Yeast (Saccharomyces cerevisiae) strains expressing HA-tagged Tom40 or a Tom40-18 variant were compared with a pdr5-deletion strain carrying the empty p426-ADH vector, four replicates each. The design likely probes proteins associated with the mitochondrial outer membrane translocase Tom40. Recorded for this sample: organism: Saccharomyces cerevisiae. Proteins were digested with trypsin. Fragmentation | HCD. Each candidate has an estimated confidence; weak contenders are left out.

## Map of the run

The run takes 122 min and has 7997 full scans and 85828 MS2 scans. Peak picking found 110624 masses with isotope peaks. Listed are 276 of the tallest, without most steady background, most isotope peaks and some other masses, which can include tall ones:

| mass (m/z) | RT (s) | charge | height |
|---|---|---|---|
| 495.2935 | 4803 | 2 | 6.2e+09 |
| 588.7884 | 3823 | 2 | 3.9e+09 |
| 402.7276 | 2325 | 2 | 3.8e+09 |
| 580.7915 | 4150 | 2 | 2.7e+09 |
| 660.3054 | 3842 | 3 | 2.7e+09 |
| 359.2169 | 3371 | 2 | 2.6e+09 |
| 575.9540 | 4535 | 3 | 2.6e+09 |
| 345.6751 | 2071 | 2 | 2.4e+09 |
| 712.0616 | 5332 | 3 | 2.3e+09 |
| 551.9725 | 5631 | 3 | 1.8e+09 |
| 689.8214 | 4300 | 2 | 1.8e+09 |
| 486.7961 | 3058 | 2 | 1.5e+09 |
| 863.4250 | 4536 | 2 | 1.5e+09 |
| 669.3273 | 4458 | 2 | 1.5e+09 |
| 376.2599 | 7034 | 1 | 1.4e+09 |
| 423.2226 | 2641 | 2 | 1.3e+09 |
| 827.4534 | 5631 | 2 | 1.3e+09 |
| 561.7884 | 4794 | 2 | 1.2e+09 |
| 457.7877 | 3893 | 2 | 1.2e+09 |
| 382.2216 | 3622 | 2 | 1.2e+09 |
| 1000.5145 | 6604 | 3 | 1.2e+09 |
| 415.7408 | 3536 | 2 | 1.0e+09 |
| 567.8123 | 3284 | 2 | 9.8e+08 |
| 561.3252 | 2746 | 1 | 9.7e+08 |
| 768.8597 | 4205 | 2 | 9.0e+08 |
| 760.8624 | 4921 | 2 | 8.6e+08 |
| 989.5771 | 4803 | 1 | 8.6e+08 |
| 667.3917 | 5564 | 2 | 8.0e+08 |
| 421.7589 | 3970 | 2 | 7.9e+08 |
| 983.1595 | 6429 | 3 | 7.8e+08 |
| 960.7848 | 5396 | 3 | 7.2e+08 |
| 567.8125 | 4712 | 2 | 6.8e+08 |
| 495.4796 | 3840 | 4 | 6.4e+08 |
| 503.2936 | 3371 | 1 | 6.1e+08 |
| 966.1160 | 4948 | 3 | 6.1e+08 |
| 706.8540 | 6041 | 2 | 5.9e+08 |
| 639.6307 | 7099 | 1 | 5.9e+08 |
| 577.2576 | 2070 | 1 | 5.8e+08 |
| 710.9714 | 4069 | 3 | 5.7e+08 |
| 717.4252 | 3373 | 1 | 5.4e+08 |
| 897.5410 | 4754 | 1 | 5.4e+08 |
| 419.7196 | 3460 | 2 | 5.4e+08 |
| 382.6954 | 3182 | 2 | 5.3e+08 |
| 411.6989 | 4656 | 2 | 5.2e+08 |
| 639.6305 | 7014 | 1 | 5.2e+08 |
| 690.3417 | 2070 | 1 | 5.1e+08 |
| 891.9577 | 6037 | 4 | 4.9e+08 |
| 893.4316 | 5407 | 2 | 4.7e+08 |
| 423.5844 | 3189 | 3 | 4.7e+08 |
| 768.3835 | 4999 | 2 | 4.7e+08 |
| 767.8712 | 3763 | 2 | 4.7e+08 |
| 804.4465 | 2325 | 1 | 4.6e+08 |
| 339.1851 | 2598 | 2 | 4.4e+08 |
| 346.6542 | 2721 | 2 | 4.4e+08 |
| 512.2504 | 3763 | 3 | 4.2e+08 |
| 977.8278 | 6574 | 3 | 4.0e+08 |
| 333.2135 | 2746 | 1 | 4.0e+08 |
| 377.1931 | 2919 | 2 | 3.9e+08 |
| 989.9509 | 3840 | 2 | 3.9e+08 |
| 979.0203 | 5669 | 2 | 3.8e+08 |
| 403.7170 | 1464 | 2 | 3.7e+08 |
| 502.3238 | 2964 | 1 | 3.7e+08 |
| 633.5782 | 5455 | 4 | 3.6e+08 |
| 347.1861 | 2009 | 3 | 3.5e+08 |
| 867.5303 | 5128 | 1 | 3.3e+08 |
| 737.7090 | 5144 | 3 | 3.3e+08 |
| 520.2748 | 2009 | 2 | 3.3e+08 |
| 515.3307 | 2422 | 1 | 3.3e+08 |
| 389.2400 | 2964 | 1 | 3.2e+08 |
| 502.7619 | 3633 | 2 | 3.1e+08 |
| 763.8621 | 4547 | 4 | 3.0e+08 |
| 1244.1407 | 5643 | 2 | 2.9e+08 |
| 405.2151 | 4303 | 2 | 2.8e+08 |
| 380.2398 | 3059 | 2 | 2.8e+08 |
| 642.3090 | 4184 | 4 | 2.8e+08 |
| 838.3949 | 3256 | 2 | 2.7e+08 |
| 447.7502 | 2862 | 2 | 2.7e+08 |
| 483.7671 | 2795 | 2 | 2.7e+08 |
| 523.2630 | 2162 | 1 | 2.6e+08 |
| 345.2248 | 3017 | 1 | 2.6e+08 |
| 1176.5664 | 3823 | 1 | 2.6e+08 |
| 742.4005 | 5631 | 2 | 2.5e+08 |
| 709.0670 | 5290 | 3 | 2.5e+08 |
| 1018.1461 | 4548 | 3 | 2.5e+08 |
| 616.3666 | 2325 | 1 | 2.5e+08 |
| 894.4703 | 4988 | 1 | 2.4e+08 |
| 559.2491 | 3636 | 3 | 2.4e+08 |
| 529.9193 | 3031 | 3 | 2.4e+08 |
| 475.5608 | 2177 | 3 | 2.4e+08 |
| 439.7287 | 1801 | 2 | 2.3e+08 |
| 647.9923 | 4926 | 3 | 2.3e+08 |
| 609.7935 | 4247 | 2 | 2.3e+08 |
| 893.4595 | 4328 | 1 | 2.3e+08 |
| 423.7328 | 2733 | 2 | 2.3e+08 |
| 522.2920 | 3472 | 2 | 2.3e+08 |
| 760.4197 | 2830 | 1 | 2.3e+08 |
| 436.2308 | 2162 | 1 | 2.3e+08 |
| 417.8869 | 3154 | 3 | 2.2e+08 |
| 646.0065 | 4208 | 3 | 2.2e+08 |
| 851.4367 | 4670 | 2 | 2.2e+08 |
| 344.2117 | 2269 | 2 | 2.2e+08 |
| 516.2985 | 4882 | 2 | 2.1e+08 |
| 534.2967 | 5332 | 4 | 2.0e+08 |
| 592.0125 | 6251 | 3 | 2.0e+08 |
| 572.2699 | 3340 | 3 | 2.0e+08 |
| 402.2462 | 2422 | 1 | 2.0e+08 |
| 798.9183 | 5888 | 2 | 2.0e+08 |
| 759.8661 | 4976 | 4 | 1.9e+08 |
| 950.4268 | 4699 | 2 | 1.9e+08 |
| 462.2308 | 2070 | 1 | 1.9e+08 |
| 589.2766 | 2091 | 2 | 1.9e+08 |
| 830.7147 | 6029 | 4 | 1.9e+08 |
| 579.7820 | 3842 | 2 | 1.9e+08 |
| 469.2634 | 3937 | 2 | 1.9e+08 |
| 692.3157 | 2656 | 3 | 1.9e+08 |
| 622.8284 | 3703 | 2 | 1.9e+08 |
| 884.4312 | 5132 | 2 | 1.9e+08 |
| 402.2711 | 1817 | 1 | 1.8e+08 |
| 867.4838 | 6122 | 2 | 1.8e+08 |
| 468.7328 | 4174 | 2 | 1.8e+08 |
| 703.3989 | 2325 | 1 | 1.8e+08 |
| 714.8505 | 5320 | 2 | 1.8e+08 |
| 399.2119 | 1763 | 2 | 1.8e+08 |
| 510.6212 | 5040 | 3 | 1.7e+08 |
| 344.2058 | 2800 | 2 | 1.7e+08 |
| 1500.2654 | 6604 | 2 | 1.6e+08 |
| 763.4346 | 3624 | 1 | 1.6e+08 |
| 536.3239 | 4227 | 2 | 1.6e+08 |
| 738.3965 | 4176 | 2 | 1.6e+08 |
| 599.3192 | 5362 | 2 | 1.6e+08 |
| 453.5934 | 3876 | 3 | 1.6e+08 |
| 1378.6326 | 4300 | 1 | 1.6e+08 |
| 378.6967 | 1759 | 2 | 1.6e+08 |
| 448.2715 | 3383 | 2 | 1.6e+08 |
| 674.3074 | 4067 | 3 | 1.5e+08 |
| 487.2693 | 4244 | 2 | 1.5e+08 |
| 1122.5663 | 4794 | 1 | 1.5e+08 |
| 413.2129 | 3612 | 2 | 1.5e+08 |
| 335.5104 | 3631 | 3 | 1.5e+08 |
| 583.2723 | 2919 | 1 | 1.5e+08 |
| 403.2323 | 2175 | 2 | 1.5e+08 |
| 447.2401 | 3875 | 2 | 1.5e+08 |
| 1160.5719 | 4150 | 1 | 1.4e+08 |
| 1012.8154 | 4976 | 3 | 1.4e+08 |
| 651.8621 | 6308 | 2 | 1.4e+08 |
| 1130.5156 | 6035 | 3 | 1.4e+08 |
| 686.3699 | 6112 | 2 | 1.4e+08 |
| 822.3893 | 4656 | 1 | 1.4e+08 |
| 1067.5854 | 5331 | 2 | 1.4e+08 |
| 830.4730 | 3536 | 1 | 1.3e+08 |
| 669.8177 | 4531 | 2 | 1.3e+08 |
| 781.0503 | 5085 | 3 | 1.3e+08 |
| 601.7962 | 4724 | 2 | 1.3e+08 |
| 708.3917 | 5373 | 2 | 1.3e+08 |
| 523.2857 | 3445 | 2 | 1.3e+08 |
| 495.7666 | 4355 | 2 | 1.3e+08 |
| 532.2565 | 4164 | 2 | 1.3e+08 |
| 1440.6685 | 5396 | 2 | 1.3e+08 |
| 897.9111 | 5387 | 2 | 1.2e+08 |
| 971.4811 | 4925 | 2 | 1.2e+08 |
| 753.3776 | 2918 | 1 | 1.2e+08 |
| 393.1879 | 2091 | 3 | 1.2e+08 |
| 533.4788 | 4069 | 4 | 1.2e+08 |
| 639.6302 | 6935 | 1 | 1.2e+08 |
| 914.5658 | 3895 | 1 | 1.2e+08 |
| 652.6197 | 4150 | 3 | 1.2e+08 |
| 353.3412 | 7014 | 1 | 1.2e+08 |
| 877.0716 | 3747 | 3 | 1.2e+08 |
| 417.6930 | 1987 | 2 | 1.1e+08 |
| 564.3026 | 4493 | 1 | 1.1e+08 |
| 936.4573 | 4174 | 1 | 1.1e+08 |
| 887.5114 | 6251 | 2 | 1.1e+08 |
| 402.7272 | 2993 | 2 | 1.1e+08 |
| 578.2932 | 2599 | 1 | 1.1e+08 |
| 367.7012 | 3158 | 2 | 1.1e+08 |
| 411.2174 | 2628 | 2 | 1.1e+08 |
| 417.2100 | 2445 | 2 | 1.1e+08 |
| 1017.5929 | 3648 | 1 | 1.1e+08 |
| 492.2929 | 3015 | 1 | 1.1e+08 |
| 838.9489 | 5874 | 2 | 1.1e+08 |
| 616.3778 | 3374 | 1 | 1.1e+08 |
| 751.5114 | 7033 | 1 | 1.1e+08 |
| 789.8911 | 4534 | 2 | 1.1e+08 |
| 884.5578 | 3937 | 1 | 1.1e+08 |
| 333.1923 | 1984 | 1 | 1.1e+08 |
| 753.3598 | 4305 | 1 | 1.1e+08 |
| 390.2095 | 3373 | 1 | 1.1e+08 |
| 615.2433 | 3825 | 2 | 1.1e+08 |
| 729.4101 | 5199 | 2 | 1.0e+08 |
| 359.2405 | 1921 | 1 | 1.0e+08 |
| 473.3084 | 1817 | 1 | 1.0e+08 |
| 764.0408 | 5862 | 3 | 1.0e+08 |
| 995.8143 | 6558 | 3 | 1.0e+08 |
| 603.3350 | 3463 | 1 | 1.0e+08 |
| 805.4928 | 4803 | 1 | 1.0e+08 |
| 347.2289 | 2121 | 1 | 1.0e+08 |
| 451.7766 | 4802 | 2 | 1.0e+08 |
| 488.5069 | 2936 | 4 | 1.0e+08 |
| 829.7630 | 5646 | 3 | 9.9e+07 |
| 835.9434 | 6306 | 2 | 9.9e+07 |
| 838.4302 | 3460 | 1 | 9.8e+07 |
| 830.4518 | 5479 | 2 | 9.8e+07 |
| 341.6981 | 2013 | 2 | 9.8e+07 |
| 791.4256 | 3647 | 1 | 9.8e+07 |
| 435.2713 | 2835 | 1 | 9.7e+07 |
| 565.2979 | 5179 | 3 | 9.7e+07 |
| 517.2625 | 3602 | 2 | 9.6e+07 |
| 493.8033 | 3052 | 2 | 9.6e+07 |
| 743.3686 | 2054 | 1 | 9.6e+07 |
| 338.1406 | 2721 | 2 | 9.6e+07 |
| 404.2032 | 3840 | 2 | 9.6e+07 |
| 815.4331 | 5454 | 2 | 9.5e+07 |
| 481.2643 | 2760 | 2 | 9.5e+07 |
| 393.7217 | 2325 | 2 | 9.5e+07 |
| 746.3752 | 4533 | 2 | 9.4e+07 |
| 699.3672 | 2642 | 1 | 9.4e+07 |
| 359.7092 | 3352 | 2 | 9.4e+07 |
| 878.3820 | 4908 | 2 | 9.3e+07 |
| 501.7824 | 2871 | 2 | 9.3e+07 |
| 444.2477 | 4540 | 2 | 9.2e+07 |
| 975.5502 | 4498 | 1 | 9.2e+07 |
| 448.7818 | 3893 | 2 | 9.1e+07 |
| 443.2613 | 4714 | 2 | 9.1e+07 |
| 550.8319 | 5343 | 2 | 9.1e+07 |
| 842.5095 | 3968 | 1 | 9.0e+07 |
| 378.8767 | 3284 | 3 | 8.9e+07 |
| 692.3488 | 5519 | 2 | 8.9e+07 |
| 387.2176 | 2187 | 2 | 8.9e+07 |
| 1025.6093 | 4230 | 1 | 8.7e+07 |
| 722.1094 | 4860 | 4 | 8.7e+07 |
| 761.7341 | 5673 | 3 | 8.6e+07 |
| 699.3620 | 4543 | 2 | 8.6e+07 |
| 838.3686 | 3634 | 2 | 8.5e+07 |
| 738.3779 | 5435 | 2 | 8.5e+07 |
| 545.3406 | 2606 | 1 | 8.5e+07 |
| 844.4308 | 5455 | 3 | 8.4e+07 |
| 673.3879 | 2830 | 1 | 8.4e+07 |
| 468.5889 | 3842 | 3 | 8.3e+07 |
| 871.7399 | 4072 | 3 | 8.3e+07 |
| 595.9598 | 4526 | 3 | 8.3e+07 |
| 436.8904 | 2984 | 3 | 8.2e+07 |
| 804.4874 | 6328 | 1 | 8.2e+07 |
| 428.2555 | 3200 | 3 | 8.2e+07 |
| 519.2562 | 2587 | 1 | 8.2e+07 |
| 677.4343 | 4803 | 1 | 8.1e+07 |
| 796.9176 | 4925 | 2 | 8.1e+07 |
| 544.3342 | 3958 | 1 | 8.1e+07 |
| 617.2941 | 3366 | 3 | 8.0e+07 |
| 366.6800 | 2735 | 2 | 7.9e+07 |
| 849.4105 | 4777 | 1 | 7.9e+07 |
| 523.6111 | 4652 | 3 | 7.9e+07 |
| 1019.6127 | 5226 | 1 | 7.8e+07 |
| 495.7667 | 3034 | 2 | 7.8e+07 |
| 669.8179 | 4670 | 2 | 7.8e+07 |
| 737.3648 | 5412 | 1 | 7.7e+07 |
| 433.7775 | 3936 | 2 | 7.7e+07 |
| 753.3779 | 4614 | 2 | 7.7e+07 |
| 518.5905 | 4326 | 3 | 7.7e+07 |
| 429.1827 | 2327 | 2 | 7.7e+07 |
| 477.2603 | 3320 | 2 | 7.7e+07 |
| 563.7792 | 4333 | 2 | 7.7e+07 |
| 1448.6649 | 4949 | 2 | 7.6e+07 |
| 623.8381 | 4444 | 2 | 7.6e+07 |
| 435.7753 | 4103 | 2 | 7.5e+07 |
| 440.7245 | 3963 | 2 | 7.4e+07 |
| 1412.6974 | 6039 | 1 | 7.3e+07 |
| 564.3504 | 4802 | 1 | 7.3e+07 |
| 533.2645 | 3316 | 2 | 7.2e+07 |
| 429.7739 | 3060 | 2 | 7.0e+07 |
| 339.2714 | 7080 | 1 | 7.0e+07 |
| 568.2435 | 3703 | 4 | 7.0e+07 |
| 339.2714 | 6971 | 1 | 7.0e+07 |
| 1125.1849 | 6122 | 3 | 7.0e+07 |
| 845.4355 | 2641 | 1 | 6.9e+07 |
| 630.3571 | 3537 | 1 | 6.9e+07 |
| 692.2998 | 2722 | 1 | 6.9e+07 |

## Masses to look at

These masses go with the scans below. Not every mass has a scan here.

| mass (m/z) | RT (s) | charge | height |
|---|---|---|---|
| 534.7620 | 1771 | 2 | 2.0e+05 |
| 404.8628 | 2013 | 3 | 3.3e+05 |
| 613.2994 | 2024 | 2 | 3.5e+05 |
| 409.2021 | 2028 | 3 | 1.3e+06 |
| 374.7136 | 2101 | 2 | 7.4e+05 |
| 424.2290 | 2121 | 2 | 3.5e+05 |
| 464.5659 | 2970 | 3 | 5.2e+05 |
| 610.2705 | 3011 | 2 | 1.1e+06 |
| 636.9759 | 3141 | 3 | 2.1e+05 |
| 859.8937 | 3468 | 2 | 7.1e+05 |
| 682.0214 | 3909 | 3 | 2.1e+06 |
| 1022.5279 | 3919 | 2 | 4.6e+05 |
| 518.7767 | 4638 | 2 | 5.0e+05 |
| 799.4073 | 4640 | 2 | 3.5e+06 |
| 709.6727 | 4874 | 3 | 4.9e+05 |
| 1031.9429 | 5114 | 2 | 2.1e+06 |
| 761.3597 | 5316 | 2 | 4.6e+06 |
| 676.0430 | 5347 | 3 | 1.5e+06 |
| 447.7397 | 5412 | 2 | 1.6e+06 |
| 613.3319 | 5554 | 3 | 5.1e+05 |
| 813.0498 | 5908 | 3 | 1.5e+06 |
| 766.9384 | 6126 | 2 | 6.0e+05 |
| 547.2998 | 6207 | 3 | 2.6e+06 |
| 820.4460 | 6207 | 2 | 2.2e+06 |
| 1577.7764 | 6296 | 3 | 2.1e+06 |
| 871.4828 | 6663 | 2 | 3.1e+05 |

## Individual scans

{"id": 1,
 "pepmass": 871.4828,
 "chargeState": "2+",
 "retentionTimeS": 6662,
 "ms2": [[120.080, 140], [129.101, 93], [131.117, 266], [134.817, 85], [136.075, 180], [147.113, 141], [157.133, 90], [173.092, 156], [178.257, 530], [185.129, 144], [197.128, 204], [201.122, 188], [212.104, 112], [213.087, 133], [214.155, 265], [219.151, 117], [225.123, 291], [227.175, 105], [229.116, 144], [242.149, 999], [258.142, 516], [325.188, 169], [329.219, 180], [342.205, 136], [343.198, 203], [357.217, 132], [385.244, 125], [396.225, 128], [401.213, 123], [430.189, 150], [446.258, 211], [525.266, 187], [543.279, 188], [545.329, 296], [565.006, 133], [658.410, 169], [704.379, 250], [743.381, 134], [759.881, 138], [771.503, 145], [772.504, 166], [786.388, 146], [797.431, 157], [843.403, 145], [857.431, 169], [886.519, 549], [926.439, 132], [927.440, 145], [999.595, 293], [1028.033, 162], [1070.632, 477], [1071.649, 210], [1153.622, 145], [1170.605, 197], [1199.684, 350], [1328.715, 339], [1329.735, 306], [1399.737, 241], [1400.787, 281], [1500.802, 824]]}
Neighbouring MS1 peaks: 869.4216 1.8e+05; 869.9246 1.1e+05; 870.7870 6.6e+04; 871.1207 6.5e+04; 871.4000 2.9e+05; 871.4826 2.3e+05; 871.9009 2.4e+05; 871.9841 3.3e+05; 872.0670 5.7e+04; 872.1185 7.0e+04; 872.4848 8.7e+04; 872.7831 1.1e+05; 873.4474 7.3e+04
Peaks accounted for: {"129.101": "y1-H2O", "147.113": "y1", "157.133": "internal AL-CO", "173.092": "internal TA", "185.129": "internal AL", "201.122": "internal LD-CO", "214.155": "a2", "225.123": "b2-NH3", "227.175": "internal LI", "229.116": "internal LD", "242.149": "b2", "325.188": "b3-H2O", "343.198": "b3", "396.225": "b4-H2O", "430.189": "internal QTAE", "446.258": "y4", "525.266": "b5-H2O", "543.279": "b5", "545.329": "y5", "658.410": "y6", "771.503": "y7", "886.519": "y8", "999.595": "y9", "1070.632": "y10", "1199.684": "y11", "1328.715": "y12", "1500.802": "y14"}
Rank 1: IQTAEEALDLIVDAIK
How sure: 99%

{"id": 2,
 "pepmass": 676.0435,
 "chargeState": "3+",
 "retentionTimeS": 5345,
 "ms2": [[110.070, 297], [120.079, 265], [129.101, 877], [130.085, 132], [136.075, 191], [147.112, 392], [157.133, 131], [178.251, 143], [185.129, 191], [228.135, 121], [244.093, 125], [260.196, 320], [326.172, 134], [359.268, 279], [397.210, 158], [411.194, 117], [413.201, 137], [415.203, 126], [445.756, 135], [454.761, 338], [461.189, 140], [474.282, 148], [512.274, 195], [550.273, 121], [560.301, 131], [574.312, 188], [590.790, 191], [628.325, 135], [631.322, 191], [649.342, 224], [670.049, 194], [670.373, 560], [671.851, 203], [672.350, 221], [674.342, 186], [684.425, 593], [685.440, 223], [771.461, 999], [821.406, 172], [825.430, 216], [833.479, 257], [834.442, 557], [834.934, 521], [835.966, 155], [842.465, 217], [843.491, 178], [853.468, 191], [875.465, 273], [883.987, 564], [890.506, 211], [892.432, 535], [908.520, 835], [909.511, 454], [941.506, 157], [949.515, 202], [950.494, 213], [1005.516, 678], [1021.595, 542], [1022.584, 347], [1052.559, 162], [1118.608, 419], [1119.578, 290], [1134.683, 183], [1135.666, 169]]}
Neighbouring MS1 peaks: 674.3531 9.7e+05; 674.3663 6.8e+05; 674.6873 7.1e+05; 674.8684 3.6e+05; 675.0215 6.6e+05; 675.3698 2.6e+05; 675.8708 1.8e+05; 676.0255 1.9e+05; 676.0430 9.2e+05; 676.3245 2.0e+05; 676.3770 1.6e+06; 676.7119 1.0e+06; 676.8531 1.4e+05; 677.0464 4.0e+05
Peaks accounted for: {"110.070": "imm H", "120.079": "imm F", "129.101": "y1-H2O", "130.085": "y1-NH3", "147.112": "y1", "157.133": "internal AI-CO", "185.129": "internal AI", "260.196": "y2", "326.172": "internal PID", "359.268": "y3", "411.194": "b7^2", "413.201": "internal SPID", "415.203": "b4-NH3", "445.756": "y8-H2O^2", "454.761": "y8^2", "628.325": "b11^2", "670.049": "prec-H2O^3", "670.373": "prec-NH3^3", "671.851": "b12^2", "672.350": "b12^2 13C", "674.342": "b6", "684.425": "y6", "771.461": "y7", "821.406": "b7", "825.430": "b15-H2O^2", "833.479": "y15^2", "834.442": "b15^2", "875.465": "b16-NH3^2", "883.987": "y16^2", "890.506": "y8-H2O", "892.432": "b8", "908.520": "y8", "949.515": "y17^2", "1005.516": "b9", "1021.595": "y9", "1118.608": "b10", "1134.683": "y10"}
Rank 1: KMTAQNFAIIHSPIDVLK
How sure: 99%

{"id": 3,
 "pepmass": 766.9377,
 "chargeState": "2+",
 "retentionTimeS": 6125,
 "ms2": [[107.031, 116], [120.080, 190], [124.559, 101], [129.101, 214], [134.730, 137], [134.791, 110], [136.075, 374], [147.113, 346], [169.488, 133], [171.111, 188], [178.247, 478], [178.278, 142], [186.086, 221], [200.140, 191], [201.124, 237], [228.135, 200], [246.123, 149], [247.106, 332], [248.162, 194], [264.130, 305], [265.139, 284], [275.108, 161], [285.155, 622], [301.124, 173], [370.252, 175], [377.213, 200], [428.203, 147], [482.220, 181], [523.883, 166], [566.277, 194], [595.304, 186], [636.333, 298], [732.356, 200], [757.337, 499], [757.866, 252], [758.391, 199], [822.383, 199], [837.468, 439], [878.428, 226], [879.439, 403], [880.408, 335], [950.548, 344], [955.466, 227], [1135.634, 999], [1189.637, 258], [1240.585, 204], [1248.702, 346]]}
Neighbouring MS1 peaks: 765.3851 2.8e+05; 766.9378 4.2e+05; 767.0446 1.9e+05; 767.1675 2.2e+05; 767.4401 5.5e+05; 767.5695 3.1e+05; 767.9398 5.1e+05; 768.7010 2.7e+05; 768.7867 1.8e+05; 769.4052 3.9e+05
Peaks accounted for: {"129.101": "y1-H2O", "136.075": "imm Y", "147.113": "y1", "171.111": "b2", "285.155": "b3", "837.468": "y7", "950.548": "y8", "1135.634": "y10", "1248.702": "y11"}
Rank 1: VANLGQITDYLVVK
How sure: 90%

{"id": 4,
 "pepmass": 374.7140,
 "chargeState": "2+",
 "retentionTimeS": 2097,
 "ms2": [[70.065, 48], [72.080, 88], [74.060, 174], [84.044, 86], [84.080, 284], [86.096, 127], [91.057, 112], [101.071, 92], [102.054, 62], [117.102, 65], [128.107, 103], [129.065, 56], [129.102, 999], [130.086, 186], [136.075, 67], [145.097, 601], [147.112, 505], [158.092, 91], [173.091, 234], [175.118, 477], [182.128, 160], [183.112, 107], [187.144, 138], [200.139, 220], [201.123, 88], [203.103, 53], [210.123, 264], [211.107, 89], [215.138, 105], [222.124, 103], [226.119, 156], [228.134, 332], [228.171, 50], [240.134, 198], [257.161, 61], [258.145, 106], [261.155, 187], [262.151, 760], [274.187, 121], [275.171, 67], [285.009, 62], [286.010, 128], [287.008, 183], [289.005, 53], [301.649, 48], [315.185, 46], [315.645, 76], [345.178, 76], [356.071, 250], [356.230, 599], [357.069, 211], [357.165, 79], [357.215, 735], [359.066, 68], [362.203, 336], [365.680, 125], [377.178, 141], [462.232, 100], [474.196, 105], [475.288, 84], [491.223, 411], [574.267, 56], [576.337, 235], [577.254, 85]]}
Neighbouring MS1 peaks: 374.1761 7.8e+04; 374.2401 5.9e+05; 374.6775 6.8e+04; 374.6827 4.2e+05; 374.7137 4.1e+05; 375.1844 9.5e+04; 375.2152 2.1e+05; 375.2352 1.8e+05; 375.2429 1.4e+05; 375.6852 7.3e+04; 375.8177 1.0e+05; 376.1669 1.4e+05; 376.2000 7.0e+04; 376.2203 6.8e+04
Peaks accounted for: {"74.060": "a1", "84.080": "imm K-NH3", "86.096": "imm L/I", "129.102": "y1-H2O", "130.086": "y1-NH3", "145.097": "a2", "147.112": "y1", "173.091": "b2", "261.155": "y2", "315.185": "y6-H2O^2", "345.178": "y3-NH3", "362.203": "y3", "475.288": "y4", "576.337": "y5"}
Rank 1: TATITNK
How sure: 98%

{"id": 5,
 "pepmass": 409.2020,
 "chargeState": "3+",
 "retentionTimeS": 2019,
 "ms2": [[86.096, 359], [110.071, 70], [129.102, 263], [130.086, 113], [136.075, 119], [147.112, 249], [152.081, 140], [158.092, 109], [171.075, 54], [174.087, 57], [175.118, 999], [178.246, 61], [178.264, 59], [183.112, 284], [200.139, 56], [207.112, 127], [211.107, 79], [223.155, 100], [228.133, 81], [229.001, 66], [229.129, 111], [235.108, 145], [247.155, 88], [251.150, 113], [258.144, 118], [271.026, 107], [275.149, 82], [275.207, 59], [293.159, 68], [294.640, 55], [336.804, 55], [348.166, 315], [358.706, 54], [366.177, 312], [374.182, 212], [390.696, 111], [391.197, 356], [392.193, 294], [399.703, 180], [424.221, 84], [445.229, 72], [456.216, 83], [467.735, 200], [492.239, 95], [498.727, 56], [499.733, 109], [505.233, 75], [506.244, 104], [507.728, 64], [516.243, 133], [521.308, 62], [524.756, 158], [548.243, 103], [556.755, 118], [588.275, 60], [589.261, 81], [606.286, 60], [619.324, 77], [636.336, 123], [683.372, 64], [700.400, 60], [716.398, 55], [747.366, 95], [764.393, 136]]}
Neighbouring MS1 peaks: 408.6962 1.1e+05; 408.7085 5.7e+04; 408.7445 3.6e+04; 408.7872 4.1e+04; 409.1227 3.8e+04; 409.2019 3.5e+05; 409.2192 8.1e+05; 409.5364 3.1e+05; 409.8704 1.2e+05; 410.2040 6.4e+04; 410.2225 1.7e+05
Peaks accounted for: {"86.096": "imm L/I", "129.102": "y1-H2O", "130.086": "y1-NH3", "147.112": "y1", "200.139": "a2", "211.107": "b2-NH3", "228.133": "b2", "275.207": "y2", "424.221": "y7-CH4SO^2", "456.216": "y7^2", "467.735": "y8-CH4SO^2", "499.733": "y8^2", "521.308": "y4", "524.756": "y9-CH4SO^2", "548.243": "y9-NH3^2", "556.755": "y9^2", "636.336": "y5", "700.400": "y6-CH4SO", "747.366": "y6-NH3", "764.393": "y6"}
Rank 1: INSM(ox)QDVM(ox)KK
How sure: 99%

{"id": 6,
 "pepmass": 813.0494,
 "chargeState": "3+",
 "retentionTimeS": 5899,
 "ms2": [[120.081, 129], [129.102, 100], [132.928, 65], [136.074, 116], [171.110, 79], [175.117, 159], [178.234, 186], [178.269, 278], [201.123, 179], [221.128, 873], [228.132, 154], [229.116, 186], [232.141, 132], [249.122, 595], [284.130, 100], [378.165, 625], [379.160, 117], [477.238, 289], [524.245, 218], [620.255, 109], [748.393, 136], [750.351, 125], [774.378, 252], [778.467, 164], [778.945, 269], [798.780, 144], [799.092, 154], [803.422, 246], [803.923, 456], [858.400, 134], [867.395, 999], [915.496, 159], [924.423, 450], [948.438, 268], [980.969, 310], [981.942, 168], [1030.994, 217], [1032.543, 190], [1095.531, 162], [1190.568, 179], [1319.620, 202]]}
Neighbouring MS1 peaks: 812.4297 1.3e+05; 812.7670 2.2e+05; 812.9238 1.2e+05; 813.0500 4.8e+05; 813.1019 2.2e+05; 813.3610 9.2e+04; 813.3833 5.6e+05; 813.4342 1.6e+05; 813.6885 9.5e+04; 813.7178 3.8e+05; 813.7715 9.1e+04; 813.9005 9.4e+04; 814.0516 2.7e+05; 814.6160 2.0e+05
Peaks accounted for: {"120.081": "imm F", "136.074": "imm Y", "175.117": "y1", "201.123": "internal EV-CO", "221.128": "a2", "228.132": "internal IN", "229.116": "internal EV", "232.141": "y2", "249.122": "b2", "378.165": "b3", "477.238": "b4", "524.245": "y4", "774.378": "y6", "858.400": "y14-H2O^2", "867.395": "y14^2", "924.423": "y15^2", "948.438": "y7", "980.969": "y16^2", "1190.568": "y9", "1319.620": "y10"}
Rank 1: TFEVINPSTEEEIC[+71.0371]HIYEGR
How sure: 90%

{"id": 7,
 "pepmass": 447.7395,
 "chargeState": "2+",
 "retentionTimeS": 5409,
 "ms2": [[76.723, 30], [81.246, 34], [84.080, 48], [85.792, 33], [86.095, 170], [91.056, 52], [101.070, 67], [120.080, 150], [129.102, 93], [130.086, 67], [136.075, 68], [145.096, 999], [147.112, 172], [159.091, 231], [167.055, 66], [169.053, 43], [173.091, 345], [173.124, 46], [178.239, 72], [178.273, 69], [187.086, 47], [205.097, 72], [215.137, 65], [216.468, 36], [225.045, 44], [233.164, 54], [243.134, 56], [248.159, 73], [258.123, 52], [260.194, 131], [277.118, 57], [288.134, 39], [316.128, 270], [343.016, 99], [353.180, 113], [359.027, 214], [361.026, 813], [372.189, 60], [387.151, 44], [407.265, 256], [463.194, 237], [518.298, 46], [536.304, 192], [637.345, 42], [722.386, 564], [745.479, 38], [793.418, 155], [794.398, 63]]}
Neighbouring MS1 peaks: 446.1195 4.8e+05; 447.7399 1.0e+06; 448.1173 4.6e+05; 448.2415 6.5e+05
Peaks accounted for: {"84.080": "imm K-NH3", "86.095": "imm L/I", "120.080": "imm F", "129.102": "y1-H2O", "130.086": "y1-NH3", "145.096": "a2", "147.112": "y1", "159.091": "imm W", "173.091": "b2", "258.123": "internal AW", "260.194": "y2", "277.118": "internal EF", "288.134": "internal WE-CO", "316.128": "internal WE", "353.180": "y5-NH3^2", "407.265": "y3", "463.194": "internal WEF", "518.298": "y4-H2O", "536.304": "y4", "722.386": "y5", "793.418": "y6"}
Rank 1: TAWEFLK
How sure: 99%

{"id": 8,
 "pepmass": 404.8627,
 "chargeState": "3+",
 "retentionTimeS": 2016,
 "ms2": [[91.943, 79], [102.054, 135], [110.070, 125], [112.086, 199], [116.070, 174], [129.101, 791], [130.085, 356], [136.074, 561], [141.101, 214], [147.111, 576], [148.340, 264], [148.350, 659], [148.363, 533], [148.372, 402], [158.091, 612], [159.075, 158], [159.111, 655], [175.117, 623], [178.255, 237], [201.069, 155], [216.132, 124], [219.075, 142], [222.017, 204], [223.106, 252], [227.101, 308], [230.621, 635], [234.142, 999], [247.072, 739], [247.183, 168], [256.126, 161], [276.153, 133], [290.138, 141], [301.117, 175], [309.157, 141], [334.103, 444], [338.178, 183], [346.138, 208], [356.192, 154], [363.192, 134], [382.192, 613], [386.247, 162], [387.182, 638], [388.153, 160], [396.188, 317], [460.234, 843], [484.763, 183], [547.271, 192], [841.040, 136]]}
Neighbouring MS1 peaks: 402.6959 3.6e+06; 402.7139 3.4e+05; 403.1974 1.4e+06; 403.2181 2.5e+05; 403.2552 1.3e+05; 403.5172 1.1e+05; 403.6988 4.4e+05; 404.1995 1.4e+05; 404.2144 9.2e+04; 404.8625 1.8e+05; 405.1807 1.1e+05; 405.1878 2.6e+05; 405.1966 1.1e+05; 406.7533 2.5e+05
Peaks accounted for: {"102.054": "imm E", "129.101": "y1-H2O", "130.085": "y1-NH3", "136.074": "imm Y", "147.111": "y1", "216.132": "y2-H2O", "230.621": "y4^2", "234.142": "y2", "290.138": "b5^2", "460.234": "y4", "547.271": "y5"}
Rank 1: YKGTESSPESK
How sure: 99%

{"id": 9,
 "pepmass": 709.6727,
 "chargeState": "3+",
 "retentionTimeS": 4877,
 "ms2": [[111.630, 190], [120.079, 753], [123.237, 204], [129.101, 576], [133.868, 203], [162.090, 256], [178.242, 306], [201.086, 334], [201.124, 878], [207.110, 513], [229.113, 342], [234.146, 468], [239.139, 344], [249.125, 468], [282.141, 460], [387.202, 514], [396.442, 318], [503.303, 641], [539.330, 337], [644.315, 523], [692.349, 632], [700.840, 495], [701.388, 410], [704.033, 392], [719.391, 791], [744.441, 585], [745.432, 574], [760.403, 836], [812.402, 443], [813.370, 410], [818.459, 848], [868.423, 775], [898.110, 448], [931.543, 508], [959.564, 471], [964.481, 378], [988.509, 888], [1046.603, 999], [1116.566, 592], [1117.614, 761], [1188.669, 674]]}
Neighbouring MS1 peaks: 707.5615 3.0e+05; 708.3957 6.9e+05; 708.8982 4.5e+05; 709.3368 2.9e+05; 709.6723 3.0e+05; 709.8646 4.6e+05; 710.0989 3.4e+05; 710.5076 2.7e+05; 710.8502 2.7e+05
Peaks accounted for: {"129.101": "y1-H2O", "201.086": "b2", "719.391": "y6", "812.402": "y14^2", "818.459": "y7", "931.543": "y8"}
Rank 1: EASSQGM(ox)EDLMLVSEDKLK at M+1
How sure: 45%
Alternatives: EASSQGMEDLM(ox)LVSEDKLK at M+1 (40%)

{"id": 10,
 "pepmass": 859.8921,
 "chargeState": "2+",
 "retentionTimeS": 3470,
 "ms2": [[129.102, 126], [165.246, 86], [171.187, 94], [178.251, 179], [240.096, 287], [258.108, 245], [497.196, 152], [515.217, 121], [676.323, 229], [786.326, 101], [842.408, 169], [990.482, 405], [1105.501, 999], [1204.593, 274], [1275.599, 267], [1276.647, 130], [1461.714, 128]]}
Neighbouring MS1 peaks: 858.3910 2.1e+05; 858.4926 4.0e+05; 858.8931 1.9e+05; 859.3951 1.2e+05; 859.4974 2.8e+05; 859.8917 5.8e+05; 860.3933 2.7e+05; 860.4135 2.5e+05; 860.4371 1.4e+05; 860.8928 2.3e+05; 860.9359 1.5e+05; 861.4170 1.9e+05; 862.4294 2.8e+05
Peaks accounted for: {"129.102": "y1-H2O", "842.408": "y7", "990.482": "b8", "1105.501": "b9"}
Rank 1: HNSLFDYLDHTDNK
How sure: 60%

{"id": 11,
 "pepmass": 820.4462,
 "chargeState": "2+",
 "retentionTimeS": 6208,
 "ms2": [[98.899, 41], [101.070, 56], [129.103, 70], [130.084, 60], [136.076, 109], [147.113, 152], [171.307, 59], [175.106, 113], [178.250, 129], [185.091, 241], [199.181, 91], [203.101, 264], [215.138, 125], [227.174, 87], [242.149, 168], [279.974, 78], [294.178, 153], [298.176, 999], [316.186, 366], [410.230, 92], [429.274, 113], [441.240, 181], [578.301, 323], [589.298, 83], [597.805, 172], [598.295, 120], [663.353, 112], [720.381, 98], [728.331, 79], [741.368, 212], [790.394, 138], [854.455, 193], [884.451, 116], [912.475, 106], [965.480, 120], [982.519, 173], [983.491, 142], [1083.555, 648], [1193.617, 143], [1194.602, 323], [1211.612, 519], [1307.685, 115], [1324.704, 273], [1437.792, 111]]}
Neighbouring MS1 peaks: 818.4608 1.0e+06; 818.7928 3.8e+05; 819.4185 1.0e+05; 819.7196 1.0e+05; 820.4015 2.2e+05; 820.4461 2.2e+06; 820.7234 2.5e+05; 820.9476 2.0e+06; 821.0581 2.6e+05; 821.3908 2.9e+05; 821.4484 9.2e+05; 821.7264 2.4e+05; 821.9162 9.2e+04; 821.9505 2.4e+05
Peaks accounted for: {"101.070": "imm Q", "129.103": "y1-H2O", "130.084": "y1-NH3", "136.076": "imm Y", "147.113": "y1", "175.106": "a2", "185.091": "b2-H2O", "199.181": "internal LL-CO", "203.101": "b2", "215.138": "internal TL", "227.174": "internal LL", "242.149": "internal LQ", "294.178": "y2", "298.176": "b3-H2O", "316.186": "b3", "429.274": "b4", "578.301": "y4", "597.805": "y9-NH3^2", "741.368": "y5", "854.455": "y6", "965.480": "y7-NH3", "982.519": "y7", "1083.555": "y8", "1193.617": "y9-H2O", "1194.602": "y9-NH3", "1211.612": "y9", "1307.685": "y10-NH3", "1324.704": "y10", "1437.792": "y11"}
Rank 1: TTLLQTQLYHFFK
How sure: 99%

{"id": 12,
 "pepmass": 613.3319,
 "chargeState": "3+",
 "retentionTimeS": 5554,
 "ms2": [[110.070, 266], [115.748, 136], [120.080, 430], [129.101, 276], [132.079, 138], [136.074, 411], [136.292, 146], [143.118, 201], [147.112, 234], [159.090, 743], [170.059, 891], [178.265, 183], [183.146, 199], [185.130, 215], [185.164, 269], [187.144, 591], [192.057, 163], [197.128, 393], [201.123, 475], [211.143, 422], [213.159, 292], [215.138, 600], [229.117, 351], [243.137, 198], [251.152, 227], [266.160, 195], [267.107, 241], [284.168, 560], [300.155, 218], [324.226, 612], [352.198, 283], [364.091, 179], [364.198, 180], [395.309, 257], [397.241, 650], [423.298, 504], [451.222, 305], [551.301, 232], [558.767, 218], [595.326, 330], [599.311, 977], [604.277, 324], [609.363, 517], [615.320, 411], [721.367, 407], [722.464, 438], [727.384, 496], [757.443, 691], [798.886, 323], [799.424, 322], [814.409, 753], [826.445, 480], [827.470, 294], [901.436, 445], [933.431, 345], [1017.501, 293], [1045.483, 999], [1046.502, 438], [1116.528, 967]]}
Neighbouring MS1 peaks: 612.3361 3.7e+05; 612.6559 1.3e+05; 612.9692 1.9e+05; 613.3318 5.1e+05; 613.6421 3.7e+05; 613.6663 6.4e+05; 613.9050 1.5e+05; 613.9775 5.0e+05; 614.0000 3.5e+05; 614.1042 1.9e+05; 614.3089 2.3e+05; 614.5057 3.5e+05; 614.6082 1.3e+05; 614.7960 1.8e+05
Peaks accounted for: {"110.070": "imm H", "129.101": "y1-H2O", "147.112": "y1", "159.090": "imm W", "266.160": "y2-H2O", "284.168": "y2", "324.226": "internal PLL", "423.298": "internal PLLV", "451.222": "y8^2", "551.301": "y16^3", "558.767": "y11^2", "599.311": "y5", "615.320": "y12^2", "722.464": "b6", "727.384": "y6", "814.409": "y7", "826.445": "y16^2", "901.436": "y8", "1045.483": "y10", "1116.528": "y11"}
Rank 1: WPLLVIAGSSSQSDIHK
How sure: 99%

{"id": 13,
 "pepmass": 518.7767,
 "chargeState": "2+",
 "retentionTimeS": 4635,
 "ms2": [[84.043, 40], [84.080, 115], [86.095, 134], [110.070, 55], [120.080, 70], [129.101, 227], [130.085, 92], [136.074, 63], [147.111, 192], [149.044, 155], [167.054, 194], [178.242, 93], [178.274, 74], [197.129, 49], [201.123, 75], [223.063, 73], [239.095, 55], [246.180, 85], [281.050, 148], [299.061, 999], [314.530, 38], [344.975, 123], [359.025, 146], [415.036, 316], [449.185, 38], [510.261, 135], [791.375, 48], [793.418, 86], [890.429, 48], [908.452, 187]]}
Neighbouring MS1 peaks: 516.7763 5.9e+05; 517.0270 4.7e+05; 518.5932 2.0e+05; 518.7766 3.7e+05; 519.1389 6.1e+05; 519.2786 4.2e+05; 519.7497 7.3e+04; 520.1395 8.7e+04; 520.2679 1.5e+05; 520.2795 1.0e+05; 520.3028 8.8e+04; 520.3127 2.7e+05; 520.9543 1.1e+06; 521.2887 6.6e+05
Peaks accounted for: {"84.080": "imm K-NH3", "120.080": "imm F", "129.101": "y1-H2O", "130.085": "y1-NH3", "147.111": "y1", "246.180": "y2", "510.261": "prec-NH3^2", "791.375": "b6", "793.418": "y6", "890.429": "b7", "908.452": "y7"}
Rank 1: KDWDFVVK
How sure: 98%

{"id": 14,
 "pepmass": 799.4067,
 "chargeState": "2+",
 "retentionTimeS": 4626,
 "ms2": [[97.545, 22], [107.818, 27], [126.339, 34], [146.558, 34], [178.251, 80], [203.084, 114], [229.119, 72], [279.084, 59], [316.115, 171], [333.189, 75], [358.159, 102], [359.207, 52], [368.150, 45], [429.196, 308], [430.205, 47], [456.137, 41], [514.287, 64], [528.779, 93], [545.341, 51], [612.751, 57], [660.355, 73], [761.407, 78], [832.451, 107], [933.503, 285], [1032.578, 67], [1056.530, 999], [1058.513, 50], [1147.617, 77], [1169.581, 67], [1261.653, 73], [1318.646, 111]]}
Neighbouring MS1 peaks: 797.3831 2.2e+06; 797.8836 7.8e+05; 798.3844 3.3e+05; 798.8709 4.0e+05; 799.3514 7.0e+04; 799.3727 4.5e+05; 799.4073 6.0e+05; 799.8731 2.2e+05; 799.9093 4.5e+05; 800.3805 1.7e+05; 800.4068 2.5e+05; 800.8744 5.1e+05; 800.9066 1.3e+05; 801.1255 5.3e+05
Peaks accounted for: {"229.119": "b2", "316.115": "internal DEA", "358.159": "b3", "359.207": "y3", "429.196": "b4", "528.779": "y10^2", "1056.530": "y10", "1318.646": "b13-H2O"}
Rank 1: IDEALPAESELAPSR
How sure: 90%

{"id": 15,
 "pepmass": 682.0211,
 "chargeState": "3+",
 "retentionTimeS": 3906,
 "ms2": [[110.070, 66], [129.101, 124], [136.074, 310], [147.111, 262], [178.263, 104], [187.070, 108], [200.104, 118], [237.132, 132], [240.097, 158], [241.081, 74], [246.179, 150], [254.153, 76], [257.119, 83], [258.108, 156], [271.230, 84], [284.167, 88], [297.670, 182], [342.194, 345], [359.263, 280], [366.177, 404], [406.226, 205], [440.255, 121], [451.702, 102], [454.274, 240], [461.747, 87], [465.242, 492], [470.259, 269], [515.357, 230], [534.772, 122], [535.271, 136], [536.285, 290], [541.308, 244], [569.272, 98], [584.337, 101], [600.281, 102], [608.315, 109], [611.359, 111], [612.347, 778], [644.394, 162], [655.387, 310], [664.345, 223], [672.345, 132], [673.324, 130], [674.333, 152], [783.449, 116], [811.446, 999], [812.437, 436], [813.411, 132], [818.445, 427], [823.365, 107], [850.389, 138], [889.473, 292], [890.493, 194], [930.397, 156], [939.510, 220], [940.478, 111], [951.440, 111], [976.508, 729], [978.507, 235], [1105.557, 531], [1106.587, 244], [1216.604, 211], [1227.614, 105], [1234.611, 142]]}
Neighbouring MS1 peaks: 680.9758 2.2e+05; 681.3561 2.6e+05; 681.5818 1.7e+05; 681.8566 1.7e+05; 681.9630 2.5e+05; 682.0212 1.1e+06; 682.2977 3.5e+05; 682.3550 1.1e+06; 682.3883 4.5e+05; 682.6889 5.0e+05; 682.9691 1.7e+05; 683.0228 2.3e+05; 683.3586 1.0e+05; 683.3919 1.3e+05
Peaks accounted for: {"129.101": "y1-H2O", "147.111": "y1", "187.070": "internal EG", "200.104": "internal AQ", "237.132": "b2-NH3", "240.097": "internal QE-H2O", "246.179": "y2", "258.108": "internal QE", "297.670": "b6-H2O^2", "342.194": "b7^2", "359.263": "y3", "406.226": "b8^2", "440.255": "b4", "461.747": "b9-NH3^2", "470.259": "b9^2", "515.357": "y5", "534.772": "b10^2", "535.271": "b10^2 13C", "541.308": "b5", "608.315": "y11-H2O^2", "612.347": "b6", "644.394": "y6", "672.345": "y12-H2O^2", "783.449": "a8", "811.446": "b8", "818.445": "y7", "889.473": "y8", "939.510": "b9", "940.478": "b18-H2O^2", "976.508": "y9", "1105.557": "y10", "1216.604": "y11-NH3"}
Rank 1: RPSVTAAQQESAC[+71.0371]EGVLVK
How sure: 90%

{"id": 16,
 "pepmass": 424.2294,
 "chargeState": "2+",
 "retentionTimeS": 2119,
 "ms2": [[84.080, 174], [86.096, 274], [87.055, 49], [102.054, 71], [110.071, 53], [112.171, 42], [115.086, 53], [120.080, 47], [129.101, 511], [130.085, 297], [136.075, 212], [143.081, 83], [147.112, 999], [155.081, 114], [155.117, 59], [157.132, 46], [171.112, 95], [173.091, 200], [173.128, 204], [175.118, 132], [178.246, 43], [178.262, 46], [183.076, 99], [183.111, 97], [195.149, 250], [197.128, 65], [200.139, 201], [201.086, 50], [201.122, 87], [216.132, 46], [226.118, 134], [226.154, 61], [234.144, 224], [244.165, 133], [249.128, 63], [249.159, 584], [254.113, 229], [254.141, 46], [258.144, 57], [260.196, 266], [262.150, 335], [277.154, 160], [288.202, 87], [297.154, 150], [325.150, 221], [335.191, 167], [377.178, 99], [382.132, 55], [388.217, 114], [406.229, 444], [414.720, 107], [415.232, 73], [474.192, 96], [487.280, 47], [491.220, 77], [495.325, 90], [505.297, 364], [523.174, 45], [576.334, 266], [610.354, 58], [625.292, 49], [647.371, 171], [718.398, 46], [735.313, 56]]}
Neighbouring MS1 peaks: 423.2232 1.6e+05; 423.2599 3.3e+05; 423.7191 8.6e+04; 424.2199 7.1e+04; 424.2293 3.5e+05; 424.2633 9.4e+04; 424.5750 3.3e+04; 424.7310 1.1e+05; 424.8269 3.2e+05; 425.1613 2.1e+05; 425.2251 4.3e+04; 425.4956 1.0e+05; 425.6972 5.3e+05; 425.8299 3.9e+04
Peaks accounted for: {"84.080": "imm K-NH3", "102.054": "a1", "115.086": "internal AA-CO", "129.101": "y1-H2O", "130.085": "y1-NH3", "143.081": "internal AA", "147.112": "y1", "171.112": "internal AV", "173.091": "a2", "183.076": "b2-H2O", "201.086": "b2", "216.132": "y2-H2O", "234.144": "y2", "254.113": "b3-H2O", "325.150": "b4-H2O", "335.191": "y3", "388.217": "y4-H2O", "406.229": "y4", "505.297": "y5", "576.334": "y6", "647.371": "y7"}
Rank 1: EAAAVATSK
How sure: 99%

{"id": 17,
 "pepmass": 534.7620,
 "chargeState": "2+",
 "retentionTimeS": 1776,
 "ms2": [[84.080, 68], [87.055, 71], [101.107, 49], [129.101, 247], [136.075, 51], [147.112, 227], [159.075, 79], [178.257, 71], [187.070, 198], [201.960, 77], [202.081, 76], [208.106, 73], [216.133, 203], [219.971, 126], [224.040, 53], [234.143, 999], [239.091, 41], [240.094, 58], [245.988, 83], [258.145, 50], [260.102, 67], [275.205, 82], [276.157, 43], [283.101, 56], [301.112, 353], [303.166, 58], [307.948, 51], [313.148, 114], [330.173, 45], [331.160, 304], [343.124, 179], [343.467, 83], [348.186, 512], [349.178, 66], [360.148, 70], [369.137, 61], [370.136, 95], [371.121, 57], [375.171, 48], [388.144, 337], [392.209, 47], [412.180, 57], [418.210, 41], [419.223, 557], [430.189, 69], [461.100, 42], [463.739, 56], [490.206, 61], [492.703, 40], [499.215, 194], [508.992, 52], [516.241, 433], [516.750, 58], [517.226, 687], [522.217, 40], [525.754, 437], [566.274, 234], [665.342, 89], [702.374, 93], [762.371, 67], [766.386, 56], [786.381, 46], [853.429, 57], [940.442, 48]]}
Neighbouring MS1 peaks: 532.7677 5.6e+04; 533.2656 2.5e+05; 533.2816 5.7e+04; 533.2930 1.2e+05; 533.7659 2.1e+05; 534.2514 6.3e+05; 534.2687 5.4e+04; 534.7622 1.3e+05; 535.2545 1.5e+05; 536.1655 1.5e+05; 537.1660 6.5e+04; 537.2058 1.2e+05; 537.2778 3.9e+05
Peaks accounted for: {"84.080": "imm K-NH3", "101.107": "imm K", "129.101": "y1-H2O", "147.112": "y1", "216.133": "y2-H2O", "234.143": "y2", "392.209": "y4", "418.210": "y9-H2O^2", "525.754": "prec-H2O^2", "566.274": "y6", "665.342": "y7", "766.386": "y8", "853.429": "y9", "940.442": "y10"}
Rank 1: QSSTVSSTGSK
How sure: 99%

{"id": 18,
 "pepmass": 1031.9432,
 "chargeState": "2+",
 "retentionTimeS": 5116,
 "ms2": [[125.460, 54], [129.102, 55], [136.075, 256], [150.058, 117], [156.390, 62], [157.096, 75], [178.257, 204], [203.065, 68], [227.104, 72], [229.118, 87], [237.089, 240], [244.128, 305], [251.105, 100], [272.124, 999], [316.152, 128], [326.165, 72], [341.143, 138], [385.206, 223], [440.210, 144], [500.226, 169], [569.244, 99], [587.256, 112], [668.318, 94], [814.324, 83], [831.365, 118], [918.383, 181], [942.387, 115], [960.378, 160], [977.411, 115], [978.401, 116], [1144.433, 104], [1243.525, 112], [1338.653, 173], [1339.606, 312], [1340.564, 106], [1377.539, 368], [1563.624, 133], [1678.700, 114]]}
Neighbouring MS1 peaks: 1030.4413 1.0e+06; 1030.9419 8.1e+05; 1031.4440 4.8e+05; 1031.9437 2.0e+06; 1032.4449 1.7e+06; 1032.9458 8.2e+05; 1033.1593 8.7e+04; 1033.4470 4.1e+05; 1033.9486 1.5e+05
Peaks accounted for: {"129.102": "internal GV-CO", "136.075": "imm Y", "150.058": "y1", "157.096": "internal GV", "203.065": "internal DS", "229.118": "internal LD", "237.089": "y2", "244.128": "a3", "272.124": "b3", "385.206": "b4", "500.226": "b5", "569.244": "b6-H2O", "587.256": "b6", "668.318": "b7-H2O", "814.324": "y7-NH3", "831.365": "y7", "918.383": "y8", "1144.433": "y10-NH3", "1377.539": "y12", "1563.624": "y14", "1678.700": "y15"}
Rank 1: DGVLDSVTDQDSKDSTYSM
How sure: 99%

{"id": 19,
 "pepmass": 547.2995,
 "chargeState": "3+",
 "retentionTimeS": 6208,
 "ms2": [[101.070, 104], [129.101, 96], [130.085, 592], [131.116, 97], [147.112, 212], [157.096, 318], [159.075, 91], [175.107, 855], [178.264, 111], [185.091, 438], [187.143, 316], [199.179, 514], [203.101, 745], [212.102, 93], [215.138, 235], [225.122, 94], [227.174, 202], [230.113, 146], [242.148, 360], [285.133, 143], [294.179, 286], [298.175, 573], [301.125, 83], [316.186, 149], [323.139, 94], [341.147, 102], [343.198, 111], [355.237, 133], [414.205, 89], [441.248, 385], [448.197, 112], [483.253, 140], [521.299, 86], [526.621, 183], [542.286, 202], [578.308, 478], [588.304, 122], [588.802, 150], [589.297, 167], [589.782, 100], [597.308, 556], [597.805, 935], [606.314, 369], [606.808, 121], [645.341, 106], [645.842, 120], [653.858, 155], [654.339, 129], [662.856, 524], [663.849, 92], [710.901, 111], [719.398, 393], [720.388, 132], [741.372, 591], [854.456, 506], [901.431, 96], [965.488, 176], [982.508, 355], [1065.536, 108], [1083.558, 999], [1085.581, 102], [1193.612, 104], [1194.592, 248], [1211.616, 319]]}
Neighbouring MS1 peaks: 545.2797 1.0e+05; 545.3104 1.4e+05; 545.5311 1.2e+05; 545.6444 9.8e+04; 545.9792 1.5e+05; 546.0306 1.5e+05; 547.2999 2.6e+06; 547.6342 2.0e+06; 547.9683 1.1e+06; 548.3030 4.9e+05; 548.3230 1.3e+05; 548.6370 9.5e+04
Same neutral mass as scan 11, at another charge and at about the same time. Shared peaks include scan 11's y1, y2, y4, y5, y6, y7, y8 and y9.
Peaks accounted for: {"101.070": "imm Q", "129.101": "y1-H2O", "130.085": "y1-NH3", "147.112": "y1", "175.107": "a2", "185.091": "b2-H2O", "187.143": "internal TL-CO", "199.179": "internal LL-CO", "203.101": "b2", "212.102": "internal QT-H2O", "215.138": "internal TL", "227.174": "internal LL", "230.113": "internal QT", "242.148": "internal LQ", "285.133": "internal HF", "294.179": "y2", "298.175": "b3-H2O", "316.186": "b3", "343.198": "internal LQT", "441.248": "y3", "448.197": "internal YHF", "483.253": "y7-NH3^2", "542.286": "y8^2", "578.308": "y4", "597.308": "y9-H2O^2", "597.805": "y9-NH3^2", "606.314": "y9^2", "653.858": "y10-H2O^2", "654.339": "y10-NH3^2", "662.856": "y10^2", "719.398": "y11^2", "741.372": "y5", "854.456": "y6", "965.488": "y7-NH3", "982.508": "y7", "1065.536": "y8-H2O", "1083.558": "y8", "1193.612": "y9-H2O", "1194.592": "y9-NH3", "1211.616": "y9"}
Rank 1: TTLLQTQLYHFFK
How sure: 99%

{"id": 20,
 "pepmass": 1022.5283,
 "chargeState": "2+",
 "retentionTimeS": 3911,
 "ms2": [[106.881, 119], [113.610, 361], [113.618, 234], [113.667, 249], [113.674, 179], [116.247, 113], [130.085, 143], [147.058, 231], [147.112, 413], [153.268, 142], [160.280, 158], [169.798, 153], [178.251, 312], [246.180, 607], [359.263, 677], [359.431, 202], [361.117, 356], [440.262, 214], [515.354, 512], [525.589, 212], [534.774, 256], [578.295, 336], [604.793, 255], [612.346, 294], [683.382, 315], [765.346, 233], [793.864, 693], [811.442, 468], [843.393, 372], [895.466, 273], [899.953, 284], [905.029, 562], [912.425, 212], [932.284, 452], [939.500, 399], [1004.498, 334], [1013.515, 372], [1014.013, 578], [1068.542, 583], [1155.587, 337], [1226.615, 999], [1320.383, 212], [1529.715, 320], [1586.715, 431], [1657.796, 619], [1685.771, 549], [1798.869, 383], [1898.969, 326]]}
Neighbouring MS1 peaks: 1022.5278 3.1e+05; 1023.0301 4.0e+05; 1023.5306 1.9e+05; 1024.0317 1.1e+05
The same neutral mass as scan 15, at another charge and at about the same time. Recurring here: that scan's b6, b8, b9, b10^2, y1, y2, y3 and y5.
Peaks accounted for: {"130.085": "y1-NH3", "147.112": "y1", "246.180": "y2", "359.263": "y3", "361.117": "internal C[+71.0371]EG", "440.262": "b4", "515.354": "y5", "534.774": "b10^2", "578.295": "b11^2", "604.793": "b12-H2O^2", "612.346": "b6", "683.382": "b7", "765.346": "b14^2", "793.864": "b15^2", "811.442": "b8", "843.393": "b16^2", "899.953": "b17^2", "939.500": "b9", "1013.515": "prec-H2O^2", "1014.013": "prec-NH3^2", "1068.542": "b10", "1155.587": "b11", "1226.615": "b12", "1529.715": "b14", "1586.715": "b15", "1657.796": "a16", "1685.771": "b16", "1798.869": "b17"}
Rank 1: RPSVTAAQQESAC[+71.0371]EGVLVK
How sure: 90%

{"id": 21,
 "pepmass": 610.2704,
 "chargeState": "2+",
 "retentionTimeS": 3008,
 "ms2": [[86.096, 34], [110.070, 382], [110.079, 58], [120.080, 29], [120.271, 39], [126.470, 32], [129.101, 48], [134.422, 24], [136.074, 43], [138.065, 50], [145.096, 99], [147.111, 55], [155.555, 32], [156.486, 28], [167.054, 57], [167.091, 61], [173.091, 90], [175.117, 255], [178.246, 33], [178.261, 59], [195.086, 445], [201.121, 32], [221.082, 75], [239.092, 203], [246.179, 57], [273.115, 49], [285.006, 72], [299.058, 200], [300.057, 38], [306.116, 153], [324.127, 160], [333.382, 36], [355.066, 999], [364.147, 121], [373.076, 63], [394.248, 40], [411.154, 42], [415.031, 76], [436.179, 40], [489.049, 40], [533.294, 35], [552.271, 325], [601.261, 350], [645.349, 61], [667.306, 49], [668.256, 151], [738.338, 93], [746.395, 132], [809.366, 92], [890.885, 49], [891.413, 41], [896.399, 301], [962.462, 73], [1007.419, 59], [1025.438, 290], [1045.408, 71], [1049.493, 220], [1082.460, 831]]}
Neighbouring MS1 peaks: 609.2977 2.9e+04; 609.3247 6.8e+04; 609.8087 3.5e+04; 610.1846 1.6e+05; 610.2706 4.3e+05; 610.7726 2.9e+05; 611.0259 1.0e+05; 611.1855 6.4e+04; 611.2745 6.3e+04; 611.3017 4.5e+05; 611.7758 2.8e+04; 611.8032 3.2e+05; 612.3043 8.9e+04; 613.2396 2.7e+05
Peaks accounted for: {"110.070": "imm H", "136.074": "imm Y", "167.091": "a2", "175.117": "y1", "195.086": "b2", "273.115": "y2-NH3", "306.116": "b3-H2O", "324.127": "b3", "411.154": "b4", "436.179": "y3-NH3", "552.271": "y4", "601.261": "prec-H2O^2", "668.256": "b7", "738.338": "y6", "809.366": "y7", "896.399": "y8", "1025.438": "y9", "1045.408": "b10", "1082.460": "y10"}
Rank 1: HGESAADVYDR
How sure: 99%

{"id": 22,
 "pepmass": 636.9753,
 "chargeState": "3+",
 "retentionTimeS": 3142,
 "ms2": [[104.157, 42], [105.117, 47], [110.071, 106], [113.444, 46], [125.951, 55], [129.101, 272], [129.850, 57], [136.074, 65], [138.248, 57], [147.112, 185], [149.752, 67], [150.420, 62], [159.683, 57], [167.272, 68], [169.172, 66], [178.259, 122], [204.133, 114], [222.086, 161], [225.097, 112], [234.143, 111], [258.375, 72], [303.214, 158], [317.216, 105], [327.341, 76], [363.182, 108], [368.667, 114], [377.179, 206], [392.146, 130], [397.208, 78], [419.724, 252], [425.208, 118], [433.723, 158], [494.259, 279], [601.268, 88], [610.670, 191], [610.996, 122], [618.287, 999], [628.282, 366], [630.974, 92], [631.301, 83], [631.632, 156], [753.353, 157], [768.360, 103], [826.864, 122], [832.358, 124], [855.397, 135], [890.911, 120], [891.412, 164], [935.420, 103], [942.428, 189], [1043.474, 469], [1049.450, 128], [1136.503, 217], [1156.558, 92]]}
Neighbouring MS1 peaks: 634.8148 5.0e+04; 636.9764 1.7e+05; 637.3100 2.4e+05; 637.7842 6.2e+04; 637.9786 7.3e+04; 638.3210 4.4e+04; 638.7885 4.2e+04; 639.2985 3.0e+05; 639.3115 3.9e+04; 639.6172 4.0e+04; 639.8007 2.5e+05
Peaks accounted for: {"110.071": "imm H", "129.101": "b2^2", "147.112": "y1", "368.667": "b6-NH3^2", "377.179": "b6^2", "425.208": "b7-NH3^2", "433.723": "b7^2", "630.974": "prec-H2O^3", "631.301": "prec-NH3^3", "631.632": "prec-NH3^3 13C", "753.353": "b6", "768.360": "y6", "826.864": "y14^2", "832.358": "b14^2", "855.397": "y7", "890.911": "y15^2", "891.412": "y15^2 13C", "942.428": "y8", "1043.474": "y9", "1156.558": "y10"}
Rank 1: KKEDDHITSSSC[+71.0371]NFVK
How sure: 90%

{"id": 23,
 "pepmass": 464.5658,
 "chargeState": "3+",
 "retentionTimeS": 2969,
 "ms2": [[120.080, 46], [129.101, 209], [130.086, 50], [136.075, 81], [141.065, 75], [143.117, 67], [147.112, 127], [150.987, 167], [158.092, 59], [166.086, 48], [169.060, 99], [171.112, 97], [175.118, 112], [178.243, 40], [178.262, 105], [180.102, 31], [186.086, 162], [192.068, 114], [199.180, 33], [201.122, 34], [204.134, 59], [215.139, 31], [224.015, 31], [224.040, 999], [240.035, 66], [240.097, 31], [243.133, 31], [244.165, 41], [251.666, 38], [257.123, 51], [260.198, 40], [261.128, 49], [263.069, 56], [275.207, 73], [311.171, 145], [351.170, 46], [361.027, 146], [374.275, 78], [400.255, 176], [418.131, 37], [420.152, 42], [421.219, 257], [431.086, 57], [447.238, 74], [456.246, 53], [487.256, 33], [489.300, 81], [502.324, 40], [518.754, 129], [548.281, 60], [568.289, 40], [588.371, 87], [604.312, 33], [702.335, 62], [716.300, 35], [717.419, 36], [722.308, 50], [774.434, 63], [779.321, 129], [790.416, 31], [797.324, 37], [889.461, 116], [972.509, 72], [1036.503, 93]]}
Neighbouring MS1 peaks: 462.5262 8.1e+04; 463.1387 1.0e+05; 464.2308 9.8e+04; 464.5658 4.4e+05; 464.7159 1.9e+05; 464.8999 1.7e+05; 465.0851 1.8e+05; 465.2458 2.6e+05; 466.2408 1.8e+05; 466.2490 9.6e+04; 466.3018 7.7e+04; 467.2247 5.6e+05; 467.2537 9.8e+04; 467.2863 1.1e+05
Peaks accounted for: {"129.101": "y1-H2O", "130.086": "y1-NH3", "147.112": "y1", "158.092": "a2", "169.060": "b2-NH3", "186.086": "b2", "240.097": "b3-NH3", "257.123": "b3", "275.207": "y2", "374.275": "y3", "489.300": "y4", "518.754": "y9^2", "568.289": "y10^2", "588.371": "y5", "717.419": "y6", "774.434": "y7", "889.461": "y8", "1036.503": "y9"}
Rank 1: ANAVM(ox)DGEVDVKK
How sure: 99%

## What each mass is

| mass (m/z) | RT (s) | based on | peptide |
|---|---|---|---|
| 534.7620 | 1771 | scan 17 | QSSTVSSTGSK |
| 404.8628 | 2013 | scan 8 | YKGTESSPESK |
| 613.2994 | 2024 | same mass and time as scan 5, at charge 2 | INSM(ox)QDVM(ox)KK |
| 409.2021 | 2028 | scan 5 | INSM(ox)QDVM(ox)KK |
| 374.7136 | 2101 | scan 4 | TATITNK |
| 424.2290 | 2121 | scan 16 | EAAAVATSK |
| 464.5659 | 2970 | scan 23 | ANAVM(ox)DGEVDVKK |
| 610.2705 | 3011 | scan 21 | HGESAADVYDR |
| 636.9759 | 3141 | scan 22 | KKEDDHITSSSC[+71.0371]NFVK |
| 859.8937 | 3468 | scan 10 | HNSLFDYLDHTDNK (uncertain) |
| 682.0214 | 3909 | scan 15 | RPSVTAAQQESAC[+71.0371]EGVLVK |
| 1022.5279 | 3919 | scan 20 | RPSVTAAQQESAC[+71.0371]EGVLVK |
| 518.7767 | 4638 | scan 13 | KDWDFVVK |
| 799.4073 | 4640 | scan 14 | IDEALPAESELAPSR |
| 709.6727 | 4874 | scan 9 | EASSQGM(ox)EDLMLVSEDKLK at M+1 (site uncertain) |
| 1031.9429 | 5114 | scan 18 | DGVLDSVTDQDSKDSTYSM |
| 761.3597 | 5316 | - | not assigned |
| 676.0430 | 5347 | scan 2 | KMTAQNFAIIHSPIDVLK |
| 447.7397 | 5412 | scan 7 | TAWEFLK |
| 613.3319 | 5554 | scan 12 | WPLLVIAGSSSQSDIHK |
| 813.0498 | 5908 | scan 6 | TFEVINPSTEEEIC[+71.0371]HIYEGR |
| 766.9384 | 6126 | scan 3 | VANLGQITDYLVVK |
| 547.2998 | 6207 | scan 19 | TTLLQTQLYHFFK |
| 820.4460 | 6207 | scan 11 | TTLLQTQLYHFFK |
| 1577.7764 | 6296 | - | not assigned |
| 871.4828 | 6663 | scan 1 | IQTAEEALDLIVDAIK |